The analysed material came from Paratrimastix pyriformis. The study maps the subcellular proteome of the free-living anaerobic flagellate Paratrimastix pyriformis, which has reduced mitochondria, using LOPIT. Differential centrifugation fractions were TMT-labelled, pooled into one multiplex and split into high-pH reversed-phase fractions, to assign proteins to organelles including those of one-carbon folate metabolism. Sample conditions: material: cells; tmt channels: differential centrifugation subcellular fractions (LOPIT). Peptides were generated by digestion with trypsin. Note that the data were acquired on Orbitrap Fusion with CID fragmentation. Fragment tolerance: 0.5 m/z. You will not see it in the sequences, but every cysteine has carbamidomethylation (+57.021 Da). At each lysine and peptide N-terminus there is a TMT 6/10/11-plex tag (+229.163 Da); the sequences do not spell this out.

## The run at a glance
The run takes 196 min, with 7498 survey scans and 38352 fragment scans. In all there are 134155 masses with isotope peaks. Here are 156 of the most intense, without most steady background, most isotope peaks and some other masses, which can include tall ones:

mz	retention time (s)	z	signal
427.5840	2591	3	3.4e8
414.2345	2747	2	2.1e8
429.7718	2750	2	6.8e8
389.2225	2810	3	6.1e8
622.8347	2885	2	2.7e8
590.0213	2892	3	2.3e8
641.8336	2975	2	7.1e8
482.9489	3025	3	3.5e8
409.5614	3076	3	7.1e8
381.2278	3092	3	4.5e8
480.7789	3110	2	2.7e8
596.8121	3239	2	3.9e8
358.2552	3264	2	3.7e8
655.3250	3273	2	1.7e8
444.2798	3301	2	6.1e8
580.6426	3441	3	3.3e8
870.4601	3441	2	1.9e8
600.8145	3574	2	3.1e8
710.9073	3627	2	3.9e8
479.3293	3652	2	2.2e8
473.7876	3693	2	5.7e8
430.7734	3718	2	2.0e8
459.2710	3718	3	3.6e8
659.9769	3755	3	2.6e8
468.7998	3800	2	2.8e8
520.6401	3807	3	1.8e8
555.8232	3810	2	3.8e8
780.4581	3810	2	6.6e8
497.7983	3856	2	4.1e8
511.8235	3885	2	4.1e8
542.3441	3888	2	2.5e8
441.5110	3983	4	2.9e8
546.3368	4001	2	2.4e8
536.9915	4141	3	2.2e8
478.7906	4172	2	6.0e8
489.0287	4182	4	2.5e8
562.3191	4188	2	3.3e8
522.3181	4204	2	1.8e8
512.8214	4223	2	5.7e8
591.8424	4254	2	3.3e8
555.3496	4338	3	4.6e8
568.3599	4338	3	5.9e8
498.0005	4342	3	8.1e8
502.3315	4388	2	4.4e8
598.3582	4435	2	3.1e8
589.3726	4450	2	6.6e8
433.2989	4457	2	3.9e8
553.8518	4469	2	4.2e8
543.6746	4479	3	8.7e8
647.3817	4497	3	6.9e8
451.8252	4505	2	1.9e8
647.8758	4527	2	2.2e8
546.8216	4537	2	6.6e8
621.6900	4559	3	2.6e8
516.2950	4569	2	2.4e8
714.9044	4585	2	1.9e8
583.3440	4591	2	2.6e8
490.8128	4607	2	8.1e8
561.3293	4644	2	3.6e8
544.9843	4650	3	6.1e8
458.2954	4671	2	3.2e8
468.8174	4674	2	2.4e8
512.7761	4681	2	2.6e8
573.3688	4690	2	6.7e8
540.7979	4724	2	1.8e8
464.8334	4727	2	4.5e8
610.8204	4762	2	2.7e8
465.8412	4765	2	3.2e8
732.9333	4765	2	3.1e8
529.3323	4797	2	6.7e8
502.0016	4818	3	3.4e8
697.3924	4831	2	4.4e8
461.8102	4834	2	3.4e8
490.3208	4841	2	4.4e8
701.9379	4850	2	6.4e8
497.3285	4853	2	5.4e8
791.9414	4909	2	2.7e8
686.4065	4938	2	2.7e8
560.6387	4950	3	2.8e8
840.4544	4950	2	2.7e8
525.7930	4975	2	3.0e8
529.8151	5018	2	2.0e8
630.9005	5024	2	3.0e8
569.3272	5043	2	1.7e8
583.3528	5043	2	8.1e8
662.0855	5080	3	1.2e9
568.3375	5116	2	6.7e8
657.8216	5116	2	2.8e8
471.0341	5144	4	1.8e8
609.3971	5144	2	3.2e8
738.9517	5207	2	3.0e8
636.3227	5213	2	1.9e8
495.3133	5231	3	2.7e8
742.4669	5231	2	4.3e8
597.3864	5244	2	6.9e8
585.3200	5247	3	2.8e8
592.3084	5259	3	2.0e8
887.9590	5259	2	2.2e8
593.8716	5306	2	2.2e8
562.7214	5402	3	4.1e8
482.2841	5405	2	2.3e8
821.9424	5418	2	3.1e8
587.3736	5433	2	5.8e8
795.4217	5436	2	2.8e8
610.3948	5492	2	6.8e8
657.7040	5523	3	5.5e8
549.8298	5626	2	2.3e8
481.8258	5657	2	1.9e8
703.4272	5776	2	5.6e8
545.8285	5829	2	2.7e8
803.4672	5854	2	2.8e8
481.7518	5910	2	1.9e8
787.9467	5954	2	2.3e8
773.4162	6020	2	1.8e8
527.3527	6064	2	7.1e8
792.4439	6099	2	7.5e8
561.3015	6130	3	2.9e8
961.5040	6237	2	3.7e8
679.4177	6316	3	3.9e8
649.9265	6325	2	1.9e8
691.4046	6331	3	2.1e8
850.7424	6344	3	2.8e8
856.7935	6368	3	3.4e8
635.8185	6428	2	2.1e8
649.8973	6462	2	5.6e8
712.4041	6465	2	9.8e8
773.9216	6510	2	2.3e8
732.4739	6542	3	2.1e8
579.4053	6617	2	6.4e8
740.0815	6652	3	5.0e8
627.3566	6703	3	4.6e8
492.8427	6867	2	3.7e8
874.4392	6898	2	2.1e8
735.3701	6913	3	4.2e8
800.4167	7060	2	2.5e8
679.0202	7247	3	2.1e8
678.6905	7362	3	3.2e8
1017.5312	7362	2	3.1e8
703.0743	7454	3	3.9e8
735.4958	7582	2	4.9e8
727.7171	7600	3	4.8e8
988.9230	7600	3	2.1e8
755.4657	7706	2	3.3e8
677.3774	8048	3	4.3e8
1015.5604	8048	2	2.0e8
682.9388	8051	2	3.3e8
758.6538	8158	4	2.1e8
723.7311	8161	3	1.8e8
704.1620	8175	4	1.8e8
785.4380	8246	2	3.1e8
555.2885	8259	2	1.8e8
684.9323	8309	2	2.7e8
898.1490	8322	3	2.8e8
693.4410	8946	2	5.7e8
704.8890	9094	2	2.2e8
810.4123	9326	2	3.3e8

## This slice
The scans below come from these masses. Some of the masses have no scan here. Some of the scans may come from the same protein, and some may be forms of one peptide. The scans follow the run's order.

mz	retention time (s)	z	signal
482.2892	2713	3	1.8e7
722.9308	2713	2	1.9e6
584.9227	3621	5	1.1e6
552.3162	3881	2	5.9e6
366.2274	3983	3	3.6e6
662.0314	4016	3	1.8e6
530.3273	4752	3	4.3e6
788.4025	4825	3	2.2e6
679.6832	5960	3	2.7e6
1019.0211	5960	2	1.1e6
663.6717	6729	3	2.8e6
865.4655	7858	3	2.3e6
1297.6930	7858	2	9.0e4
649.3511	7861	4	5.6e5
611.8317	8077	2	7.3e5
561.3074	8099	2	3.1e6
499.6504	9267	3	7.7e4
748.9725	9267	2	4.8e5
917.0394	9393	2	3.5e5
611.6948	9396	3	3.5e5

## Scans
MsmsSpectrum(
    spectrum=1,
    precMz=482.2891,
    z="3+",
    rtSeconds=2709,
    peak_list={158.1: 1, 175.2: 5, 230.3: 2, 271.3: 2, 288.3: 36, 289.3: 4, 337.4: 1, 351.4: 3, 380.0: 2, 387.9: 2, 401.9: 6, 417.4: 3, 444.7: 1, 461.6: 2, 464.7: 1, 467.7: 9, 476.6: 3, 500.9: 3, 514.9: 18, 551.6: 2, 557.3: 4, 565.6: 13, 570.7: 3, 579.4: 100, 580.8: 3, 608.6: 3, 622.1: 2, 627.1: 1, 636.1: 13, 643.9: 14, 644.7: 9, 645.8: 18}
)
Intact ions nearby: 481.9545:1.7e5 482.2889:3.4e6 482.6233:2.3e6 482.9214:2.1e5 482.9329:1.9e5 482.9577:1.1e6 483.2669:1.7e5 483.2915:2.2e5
Ions assigned: y1+ 175.2 | y2+ 288.3 | y3+ 417.4 | b2++ 351.4 | b3++ 401.9 | b5++ 514.9 | b6++ 579.4 | b7++ 636.1 | p-H2O+++ 476.6
Call: NKTPEEIR (prob. 99%)
Protein: WSKP1 protein (PAPYR_6007, A0ABQ8UGE2)

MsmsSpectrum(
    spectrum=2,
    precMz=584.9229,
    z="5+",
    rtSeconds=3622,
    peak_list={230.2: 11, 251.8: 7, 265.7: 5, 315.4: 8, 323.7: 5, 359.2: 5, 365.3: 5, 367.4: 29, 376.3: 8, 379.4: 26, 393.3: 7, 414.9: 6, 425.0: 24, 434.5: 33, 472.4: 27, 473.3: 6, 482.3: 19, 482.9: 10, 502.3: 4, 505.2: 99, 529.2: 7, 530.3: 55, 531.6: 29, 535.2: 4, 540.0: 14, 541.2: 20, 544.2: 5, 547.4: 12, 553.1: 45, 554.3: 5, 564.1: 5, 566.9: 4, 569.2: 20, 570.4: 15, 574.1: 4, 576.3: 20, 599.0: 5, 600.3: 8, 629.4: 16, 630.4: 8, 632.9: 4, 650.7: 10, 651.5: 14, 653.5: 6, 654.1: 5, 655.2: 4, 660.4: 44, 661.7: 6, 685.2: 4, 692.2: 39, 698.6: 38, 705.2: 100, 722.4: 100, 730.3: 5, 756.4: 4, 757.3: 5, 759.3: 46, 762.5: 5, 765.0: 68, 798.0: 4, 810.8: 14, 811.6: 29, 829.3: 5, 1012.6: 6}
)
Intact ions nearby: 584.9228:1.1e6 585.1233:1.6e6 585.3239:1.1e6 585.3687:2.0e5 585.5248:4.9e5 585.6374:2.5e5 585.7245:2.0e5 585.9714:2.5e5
Ions assigned: y1+ 376.3 | y2++ 367.4 | y3++ 425.0 | y4++ 482.3 | y5++ 540.0 | y9++ 705.2 | y10++ 762.5 | y11++ 810.8 | y11+++ 541.2 | y12+++ 660.4 | y13+++ 698.6 | y14+++ 722.4 | y15+++ 765.0 | b1+ 393.3 | b2+ 530.3 | b2++ 265.7 | b3+ 629.4 | b4++ 379.4 | b5++ 414.9 | b6++ 472.4 | b9+++ 505.2 | b11+++ 553.1 | y1-NH3+ 359.2 | a1+ 365.3 | a2+ 502.3 | b3+ iso1 630.4
Call: YHVQADKPDSGVSDN[+0.9840]DKK (prob. 98%)
Protein: WSKP1 protein (PAPYR_6007, A0ABQ8UGE2)

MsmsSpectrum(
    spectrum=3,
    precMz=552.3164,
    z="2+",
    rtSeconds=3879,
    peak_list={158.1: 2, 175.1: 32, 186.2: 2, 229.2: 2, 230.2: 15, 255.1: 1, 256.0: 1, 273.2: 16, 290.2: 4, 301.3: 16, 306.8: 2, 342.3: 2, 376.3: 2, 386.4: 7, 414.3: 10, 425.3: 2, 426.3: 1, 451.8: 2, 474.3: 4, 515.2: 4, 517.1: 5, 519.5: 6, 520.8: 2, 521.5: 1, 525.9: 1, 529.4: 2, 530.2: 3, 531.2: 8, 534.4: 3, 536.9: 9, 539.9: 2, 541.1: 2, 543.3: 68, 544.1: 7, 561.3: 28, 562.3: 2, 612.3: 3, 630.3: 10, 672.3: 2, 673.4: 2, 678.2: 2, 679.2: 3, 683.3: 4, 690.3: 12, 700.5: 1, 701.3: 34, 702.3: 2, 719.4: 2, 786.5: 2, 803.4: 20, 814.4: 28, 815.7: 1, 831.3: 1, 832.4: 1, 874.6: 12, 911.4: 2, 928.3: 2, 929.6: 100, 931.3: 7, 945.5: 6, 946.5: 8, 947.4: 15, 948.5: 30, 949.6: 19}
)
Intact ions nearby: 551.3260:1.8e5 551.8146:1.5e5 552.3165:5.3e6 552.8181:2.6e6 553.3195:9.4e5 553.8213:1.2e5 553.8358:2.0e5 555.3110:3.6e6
Ions assigned: y1+ 175.1 | y2+ 290.2 | y4+ 474.3 | y5+ 561.3 | y6+ 690.3 | y7+ 803.4 | b1+ 301.3 | b2+ 414.3 | b4+ 630.3 | b5+ 701.3 | b6+ 814.4 | b7+ 929.6 | y1-NH3+ 158.1 | y6-H2O+ 672.3 | b4-H2O+ 612.3 | b5-H2O+ 683.3 | a1+ 273.2 | a2+ 386.4 | a3+ 515.2 | y5+ iso1 562.3 | b5+ iso1 702.3
Call: AIESAIDR (prob. 99%)
Protein: MFS-type transporter (PAPYR_2293, A0ABQ8UQ13)

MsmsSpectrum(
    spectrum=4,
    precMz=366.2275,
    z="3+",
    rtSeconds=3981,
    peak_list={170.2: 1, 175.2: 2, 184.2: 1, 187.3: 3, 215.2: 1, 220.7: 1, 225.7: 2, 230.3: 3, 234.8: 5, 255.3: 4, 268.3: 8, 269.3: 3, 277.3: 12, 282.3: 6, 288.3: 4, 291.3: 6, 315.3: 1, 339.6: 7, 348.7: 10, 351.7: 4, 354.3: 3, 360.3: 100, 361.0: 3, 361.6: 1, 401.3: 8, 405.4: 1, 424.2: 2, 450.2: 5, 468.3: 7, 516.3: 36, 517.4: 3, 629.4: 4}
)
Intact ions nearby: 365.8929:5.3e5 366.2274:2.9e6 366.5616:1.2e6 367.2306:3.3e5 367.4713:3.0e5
Ions assigned: y1+ 175.2 | y2+ 288.3 | y3+ 401.3 | y4+ 516.3 | y5+ 629.4 | b2+ 468.3 | b2++ 234.8 | b3++ 291.3 | b4++ 348.7 | b2-H2O+ 450.2 | p-H2O+++ 360.3 | y4+ iso1 517.4
Call: HTLDILR (prob. 99%)
Protein: MFS-type transporter (PAPYR_2293, A0ABQ8UQ13)

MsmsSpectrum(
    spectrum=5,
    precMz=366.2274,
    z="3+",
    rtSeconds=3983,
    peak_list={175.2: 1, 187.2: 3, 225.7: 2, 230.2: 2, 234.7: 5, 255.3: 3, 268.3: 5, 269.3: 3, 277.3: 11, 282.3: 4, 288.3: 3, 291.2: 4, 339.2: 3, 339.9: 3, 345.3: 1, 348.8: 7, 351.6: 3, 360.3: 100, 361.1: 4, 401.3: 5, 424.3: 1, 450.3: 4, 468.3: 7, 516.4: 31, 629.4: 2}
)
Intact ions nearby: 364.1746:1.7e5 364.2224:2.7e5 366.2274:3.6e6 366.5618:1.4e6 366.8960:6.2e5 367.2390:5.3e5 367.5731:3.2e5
The same precursor as scan 4 and at about the same time. Recurring here: scan 4's b2++, b3++, b4++, y1+, y2+, y3+, y4+ and y5+.
Ions assigned: y1+ 175.2 | y2+ 288.3 | y3+ 401.3 | y4+ 516.4 | y5+ 629.4 | b2+ 468.3 | b2++ 234.7 | b3++ 291.2 | b4++ 348.8 | b2-H2O+ 450.3 | a1+ 339.2 | p-H2O+++ 360.3
Call: HTLDILR (prob. 99%)
Protein: MFS-type transporter (PAPYR_2293, A0ABQ8UQ13)

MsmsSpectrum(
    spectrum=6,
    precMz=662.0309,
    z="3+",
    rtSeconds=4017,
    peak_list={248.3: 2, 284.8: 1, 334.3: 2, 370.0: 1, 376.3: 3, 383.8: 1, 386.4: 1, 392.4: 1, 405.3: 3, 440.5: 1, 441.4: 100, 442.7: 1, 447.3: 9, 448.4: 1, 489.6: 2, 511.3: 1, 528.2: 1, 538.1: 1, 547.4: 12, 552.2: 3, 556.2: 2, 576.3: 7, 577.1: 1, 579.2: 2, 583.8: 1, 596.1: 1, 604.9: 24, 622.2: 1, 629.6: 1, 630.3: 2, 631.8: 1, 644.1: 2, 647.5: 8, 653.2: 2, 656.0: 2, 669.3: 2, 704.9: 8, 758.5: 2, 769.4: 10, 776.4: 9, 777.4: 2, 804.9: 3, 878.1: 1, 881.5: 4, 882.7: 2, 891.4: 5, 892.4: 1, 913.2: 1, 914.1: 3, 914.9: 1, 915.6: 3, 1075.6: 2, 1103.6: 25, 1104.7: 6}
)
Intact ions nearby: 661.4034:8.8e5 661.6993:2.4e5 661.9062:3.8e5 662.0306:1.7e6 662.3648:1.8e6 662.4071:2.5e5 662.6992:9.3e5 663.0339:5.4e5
Ions assigned: y1+ 376.3 | y2+ 447.3 | y3+ 576.3 | y4+ 647.5 | y5+ 776.4 | y6+ 891.4 | y8+ 1103.6 | y8++ 552.2 | b6+ 881.5 | b6++ 441.4 | b8++ 547.4 | b9++ 604.9 | b10++ 669.3 | b11++ 704.9 | b12++ 769.4 | b13++ 804.9 | y2+ iso1 448.4 | y3+ iso1 577.1 | y5+ iso1 777.4 | y6+ iso1 892.4 | y8+ iso1 1104.7
Call: RPIVADPDDEAEAK (prob. 99%)
Protein: MFS-type transporter (PAPYR_2293, A0ABQ8UQ13)

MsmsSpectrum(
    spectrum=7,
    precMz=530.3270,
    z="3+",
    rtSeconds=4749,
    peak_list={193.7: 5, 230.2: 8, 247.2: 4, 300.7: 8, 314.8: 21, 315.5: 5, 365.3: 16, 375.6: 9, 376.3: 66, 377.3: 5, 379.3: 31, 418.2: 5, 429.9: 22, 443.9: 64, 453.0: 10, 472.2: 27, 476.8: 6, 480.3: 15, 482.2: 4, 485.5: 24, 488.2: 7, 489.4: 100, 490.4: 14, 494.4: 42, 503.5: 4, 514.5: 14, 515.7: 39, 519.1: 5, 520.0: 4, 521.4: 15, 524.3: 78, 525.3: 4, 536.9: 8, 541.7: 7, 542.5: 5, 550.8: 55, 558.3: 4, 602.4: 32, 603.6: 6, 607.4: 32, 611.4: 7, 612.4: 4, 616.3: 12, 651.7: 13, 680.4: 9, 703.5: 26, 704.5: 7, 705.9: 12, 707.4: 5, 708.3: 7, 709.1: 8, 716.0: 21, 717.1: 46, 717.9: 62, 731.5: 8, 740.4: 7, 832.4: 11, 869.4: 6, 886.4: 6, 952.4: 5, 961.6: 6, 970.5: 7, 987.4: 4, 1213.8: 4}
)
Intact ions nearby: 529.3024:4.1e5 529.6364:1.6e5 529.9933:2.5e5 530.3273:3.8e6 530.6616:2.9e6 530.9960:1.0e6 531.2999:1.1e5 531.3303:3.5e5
Ions assigned: y1+ 376.3 | y2+ 489.4 | y3+ 602.4 | y4+ 703.5 | y5+ 832.4 | y6+ 961.6 | b1++ 193.7 | b3++ 314.8 | b4++ 379.3 | b5+ 886.4 | b5++ 443.9 | b6+ 987.4 | b6++ 494.4 | b7++ 550.8 | b8+ 1213.8 | b8++ 607.4 | y7-H2O++ 536.9 | b3-NH3+ 611.4 | b4-NH3+ 740.4 | b5-NH3+ 869.4 | b6-NH3+ 970.5 | b6-H2O++ 485.5 | y2-NH3+ or y6-H2O++ 472.2 | p-H2O+++ 524.3 | y1+ iso1 377.3 | y2+ iso1 490.4 | y3+ iso1 603.6 | y4+ iso1 704.5
Call: RLEEETLLK (prob. 99%)
Protein: MFS-type transporter (PAPYR_2293, A0ABQ8UQ13)

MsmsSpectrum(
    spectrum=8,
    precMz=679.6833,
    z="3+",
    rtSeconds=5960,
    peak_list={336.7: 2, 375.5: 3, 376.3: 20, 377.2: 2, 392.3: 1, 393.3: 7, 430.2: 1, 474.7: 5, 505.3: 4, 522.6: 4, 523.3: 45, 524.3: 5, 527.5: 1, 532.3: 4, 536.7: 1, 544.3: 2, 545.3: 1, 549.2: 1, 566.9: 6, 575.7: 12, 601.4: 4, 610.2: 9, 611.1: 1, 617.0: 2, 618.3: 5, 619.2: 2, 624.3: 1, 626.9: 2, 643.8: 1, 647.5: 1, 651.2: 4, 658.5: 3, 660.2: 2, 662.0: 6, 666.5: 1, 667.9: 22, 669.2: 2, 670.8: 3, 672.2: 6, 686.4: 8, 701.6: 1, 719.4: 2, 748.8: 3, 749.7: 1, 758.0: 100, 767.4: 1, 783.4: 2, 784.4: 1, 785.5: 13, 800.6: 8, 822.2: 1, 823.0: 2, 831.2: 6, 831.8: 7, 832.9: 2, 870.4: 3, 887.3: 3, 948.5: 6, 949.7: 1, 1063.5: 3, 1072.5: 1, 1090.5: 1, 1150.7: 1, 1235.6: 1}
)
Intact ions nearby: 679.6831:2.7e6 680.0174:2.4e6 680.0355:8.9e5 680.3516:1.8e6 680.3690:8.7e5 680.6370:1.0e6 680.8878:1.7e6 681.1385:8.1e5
Ions assigned: y1+ 376.3 | y2+ 523.3 | y3+ 686.4 | y4+ 800.6 | y8++ 626.9 | b4+ 672.2 | b5+ 785.5 | b6+ 948.5 | b6++ 474.7 | b7+ 1063.5 | b7++ 532.3 | b8++ 575.7 | b11++ 758.0 | y2-H2O+ 505.3 | y4-NH3+ 783.4 | y5-NH3+ 870.4 | b8-H2O++ 566.9 | b9-H2O++ 610.2 | b11-H2O++ 748.8 | y1+ iso1 377.2 | y2+ iso1 524.3 | y4-NH3+ iso1 784.4 | b6+ iso1 949.7
Call: EANQIYDSSNYFK (prob. 99%)
Protein: MFS-type transporter (PAPYR_2293, A0ABQ8UQ13)

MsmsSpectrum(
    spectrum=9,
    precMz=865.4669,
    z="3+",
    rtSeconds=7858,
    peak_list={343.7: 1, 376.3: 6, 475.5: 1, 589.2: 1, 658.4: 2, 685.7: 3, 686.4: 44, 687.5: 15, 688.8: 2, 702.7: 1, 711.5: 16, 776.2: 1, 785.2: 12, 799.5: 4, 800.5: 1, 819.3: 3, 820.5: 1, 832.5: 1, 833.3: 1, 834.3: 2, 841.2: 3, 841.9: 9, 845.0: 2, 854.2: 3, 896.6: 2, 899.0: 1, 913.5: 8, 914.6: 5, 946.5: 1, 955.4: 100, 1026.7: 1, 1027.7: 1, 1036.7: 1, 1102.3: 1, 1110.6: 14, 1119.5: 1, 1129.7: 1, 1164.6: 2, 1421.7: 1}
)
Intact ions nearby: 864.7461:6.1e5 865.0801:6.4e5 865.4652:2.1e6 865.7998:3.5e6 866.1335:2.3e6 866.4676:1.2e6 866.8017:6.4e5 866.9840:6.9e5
Ions assigned: y1+ 376.3 | y4+ 686.4 | y5+ 799.5 | y6+ 913.5 | b5+ 819.3 | b10++ 711.5 | b11++ 785.2 | b12++ 841.9 | b14++ 955.4 | y4+ iso1 687.5 | y5+ iso1 800.5 | b5+ iso1 820.5 | y6+ iso1 914.6
Call: TM[+15.9949]LEVSEEQEFINLPNVK (prob. 99%)
Protein: WSKP1 protein (PAPYR_6007, A0ABQ8UGE2)

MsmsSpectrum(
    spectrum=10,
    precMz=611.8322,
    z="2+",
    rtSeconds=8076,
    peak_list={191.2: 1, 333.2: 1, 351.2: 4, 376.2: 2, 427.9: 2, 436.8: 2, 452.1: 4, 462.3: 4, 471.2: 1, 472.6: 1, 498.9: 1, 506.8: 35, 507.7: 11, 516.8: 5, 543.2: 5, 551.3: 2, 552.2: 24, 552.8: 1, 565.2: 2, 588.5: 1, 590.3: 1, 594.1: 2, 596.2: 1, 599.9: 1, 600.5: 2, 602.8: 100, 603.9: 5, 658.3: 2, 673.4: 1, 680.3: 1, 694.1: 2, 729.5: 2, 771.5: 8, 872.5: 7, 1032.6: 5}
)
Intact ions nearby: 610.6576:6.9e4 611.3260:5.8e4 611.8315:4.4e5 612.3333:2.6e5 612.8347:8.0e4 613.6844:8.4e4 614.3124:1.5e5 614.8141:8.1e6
Ions assigned: y3+ 351.2 | y4+ 452.1 | y5+ 565.2 | b3+ 543.2 | b4+ 658.3 | b5+ 771.5 | b6+ 872.5 | b7+ 1032.6 | p-H2O++ 602.8
Call: SLLDLTCAT (prob. 99%)
Protein: WSKP1 protein (PAPYR_6007, A0ABQ8UGE2)

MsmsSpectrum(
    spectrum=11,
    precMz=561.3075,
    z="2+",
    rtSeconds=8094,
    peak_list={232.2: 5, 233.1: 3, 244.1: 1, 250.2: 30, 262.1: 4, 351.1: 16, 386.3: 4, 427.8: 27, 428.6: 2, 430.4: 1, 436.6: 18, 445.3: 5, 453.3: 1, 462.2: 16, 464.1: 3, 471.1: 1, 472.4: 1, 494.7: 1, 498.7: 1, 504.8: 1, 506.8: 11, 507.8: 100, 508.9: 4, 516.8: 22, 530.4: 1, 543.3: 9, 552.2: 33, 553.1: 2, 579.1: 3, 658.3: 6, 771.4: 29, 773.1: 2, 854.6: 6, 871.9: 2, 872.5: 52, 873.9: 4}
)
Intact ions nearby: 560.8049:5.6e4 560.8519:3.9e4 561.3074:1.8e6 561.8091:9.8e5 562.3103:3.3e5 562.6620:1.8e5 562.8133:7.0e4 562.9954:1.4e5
Relative to scan 10, the neutral mass is about 101.05 Da lighter. The peaks in common include scan 10's b3+, b4+, b5+ and b6+. Shifted by that mass: that scan's y3+ to 250.2 (y2+ here), y4+ to 351.1 (y3+ here), y5+ to 464.1 (y4+ here).
Ions assigned: y2+ 250.2 | y3+ 351.1 | y4+ 464.1 | y5+ 579.1 | b3+ 543.3 | b4+ 658.3 | b5+ 771.4 | b6+ 872.5 | y2-H2O+ 232.2 | b6-H2O+ 854.6 | p-H2O++ 552.2
Call: SLLDLTCA (prob. 99%)
Protein: WSKP1 protein (PAPYR_6007, A0ABQ8UGE2)

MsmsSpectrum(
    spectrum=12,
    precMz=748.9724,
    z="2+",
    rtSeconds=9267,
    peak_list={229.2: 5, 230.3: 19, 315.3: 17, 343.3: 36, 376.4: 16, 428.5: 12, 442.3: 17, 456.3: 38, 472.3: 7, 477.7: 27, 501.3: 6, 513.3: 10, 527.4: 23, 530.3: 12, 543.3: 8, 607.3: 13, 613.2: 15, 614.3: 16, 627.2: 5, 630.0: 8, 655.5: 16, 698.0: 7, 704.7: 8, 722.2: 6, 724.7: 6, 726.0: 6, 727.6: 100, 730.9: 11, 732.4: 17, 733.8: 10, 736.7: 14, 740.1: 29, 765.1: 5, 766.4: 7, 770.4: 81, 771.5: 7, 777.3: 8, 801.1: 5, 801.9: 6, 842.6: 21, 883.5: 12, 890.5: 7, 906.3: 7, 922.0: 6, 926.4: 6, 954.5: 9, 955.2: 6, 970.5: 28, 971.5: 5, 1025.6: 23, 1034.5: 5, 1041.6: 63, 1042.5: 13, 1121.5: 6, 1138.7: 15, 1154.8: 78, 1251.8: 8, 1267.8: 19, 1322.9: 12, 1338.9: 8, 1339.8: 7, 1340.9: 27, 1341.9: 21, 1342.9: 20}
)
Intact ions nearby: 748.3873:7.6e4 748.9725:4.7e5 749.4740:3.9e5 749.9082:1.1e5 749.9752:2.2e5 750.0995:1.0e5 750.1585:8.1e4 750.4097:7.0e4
Ions assigned: y4+ 472.3 | y5+ 543.3 | y6+ 614.3 | y7+ 727.6 | y8+ 842.6 | y9+ 970.5 | y10+ 1041.6 | y11+ 1154.8 | b1+ 343.3 | b2+ 456.3 | b3+ 527.4 | b4+ 655.5 | b5+ 770.4 | b6+ 883.5 | b7+ 954.5 | b8+ 1025.6 | b9+ 1138.7 | b10+ 1251.8 | b11+ 1322.9 | y2-NH3+ 229.2 | a1+ 315.3 | a2+ 428.5 | p-H2O++ 740.1 | b5+ iso1 771.5 | y9+ iso1 971.5 | y10+ iso1 1042.5
Call: LLAQDIAALIAR (prob. 99%)
Protein: Zinc finger Sec23/Sec24-type domain-containing protein (PAPYR_10140, A0ABQ8UBK7)

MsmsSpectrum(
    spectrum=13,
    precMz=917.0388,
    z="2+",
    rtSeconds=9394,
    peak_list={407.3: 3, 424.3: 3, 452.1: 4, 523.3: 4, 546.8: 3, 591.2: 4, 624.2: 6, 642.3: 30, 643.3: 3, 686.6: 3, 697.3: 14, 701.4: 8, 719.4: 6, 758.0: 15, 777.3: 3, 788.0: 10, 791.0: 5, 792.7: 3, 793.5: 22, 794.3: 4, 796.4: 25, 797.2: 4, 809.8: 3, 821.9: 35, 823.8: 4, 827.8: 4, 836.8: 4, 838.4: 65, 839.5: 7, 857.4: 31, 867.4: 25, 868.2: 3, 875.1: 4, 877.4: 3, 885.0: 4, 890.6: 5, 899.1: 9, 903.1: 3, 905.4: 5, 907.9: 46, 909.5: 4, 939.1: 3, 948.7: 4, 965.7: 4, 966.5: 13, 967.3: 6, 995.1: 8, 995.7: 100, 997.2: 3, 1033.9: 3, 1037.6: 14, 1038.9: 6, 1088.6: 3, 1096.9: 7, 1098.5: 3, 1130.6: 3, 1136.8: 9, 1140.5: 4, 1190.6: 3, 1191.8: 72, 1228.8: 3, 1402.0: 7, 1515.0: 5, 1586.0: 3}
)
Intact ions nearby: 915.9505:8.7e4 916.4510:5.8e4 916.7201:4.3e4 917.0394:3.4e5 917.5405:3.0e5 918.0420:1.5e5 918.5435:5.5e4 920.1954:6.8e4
Ions assigned: y7+ 642.3 | y9+ 838.4 | y10+ 966.5 | y11+ 1037.6 | b5+ 697.3 | b6+ 796.4 | b7+ 867.4 | b8+ 995.7 | b10+ 1191.8 | b14+ 1586.0 | p-H2O++ 907.9 | y7+ iso1 643.3 | b6+ iso1 797.2 | y10+ iso1 967.3
Call: ADPALVAQPVPLLAGAT (prob. 99%)
Protein: MFS-type transporter (PAPYR_2293, A0ABQ8UQ13)

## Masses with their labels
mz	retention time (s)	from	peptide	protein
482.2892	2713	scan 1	NKTPEEIR	WSKP1 protein (A0ABQ8UGE2)
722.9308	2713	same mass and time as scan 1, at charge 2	NKTPEEIR	WSKP1 protein (A0ABQ8UGE2)
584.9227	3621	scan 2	YHVQADKPDSGVSDN[+0.9840]DKK	WSKP1 protein (A0ABQ8UGE2)
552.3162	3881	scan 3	AIESAIDR	MFS-type transporter (A0ABQ8UQ13)
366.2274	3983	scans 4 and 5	HTLDILR	MFS-type transporter (A0ABQ8UQ13)
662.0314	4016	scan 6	RPIVADPDDEAEAK	MFS-type transporter (A0ABQ8UQ13)
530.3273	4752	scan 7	RLEEETLLK	MFS-type transporter (A0ABQ8UQ13)
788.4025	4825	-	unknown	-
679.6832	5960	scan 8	EANQIYDSSNYFK	MFS-type transporter (A0ABQ8UQ13)
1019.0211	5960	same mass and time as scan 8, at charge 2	EANQIYDSSNYFK	MFS-type transporter (A0ABQ8UQ13)
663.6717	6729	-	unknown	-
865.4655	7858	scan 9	TM[+15.9949]LEVSEEQEFINLPNVK	WSKP1 protein (A0ABQ8UGE2)
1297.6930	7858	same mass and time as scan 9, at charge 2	TM[+15.9949]LEVSEEQEFINLPNVK	WSKP1 protein (A0ABQ8UGE2)
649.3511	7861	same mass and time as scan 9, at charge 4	TM[+15.9949]LEVSEEQEFINLPNVK	WSKP1 protein (A0ABQ8UGE2)
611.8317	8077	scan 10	SLLDLTCAT	WSKP1 protein (A0ABQ8UGE2)
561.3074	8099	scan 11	SLLDLTCA	WSKP1 protein (A0ABQ8UGE2)
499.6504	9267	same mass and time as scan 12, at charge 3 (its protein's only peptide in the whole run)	LLAQDIAALIAR	Zinc finger Sec23/Sec24-type domain-containing protein (A0ABQ8UBK7) (rests on one peptide)
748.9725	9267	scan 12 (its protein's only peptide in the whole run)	LLAQDIAALIAR	Zinc finger Sec23/Sec24-type domain-containing protein (A0ABQ8UBK7) (rests on one peptide)
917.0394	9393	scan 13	ADPALVAQPVPLLAGAT	MFS-type transporter (A0ABQ8UQ13)
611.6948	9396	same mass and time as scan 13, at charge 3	ADPALVAQPVPLLAGAT	MFS-type transporter (A0ABQ8UQ13)

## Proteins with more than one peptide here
- Scans 1, 2, 9, 10 and 11: 5 peptides of WSKP1 protein (PAPYR_6007, A0ABQ8UGE2). These scans cover residues 44-61, 74-91, 119-127 and 134-141 of its 167 residues.
- Scans 3, 4, 5, 6, 7, 8 and 13: 6 peptides of MFS-type transporter (PAPYR_2293, A0ABQ8UQ13). These scans cover residues 229-242, 582-598, 1303-1309, 1422-1434, 1790-1797 and 1874-1882 of its 2582 residues.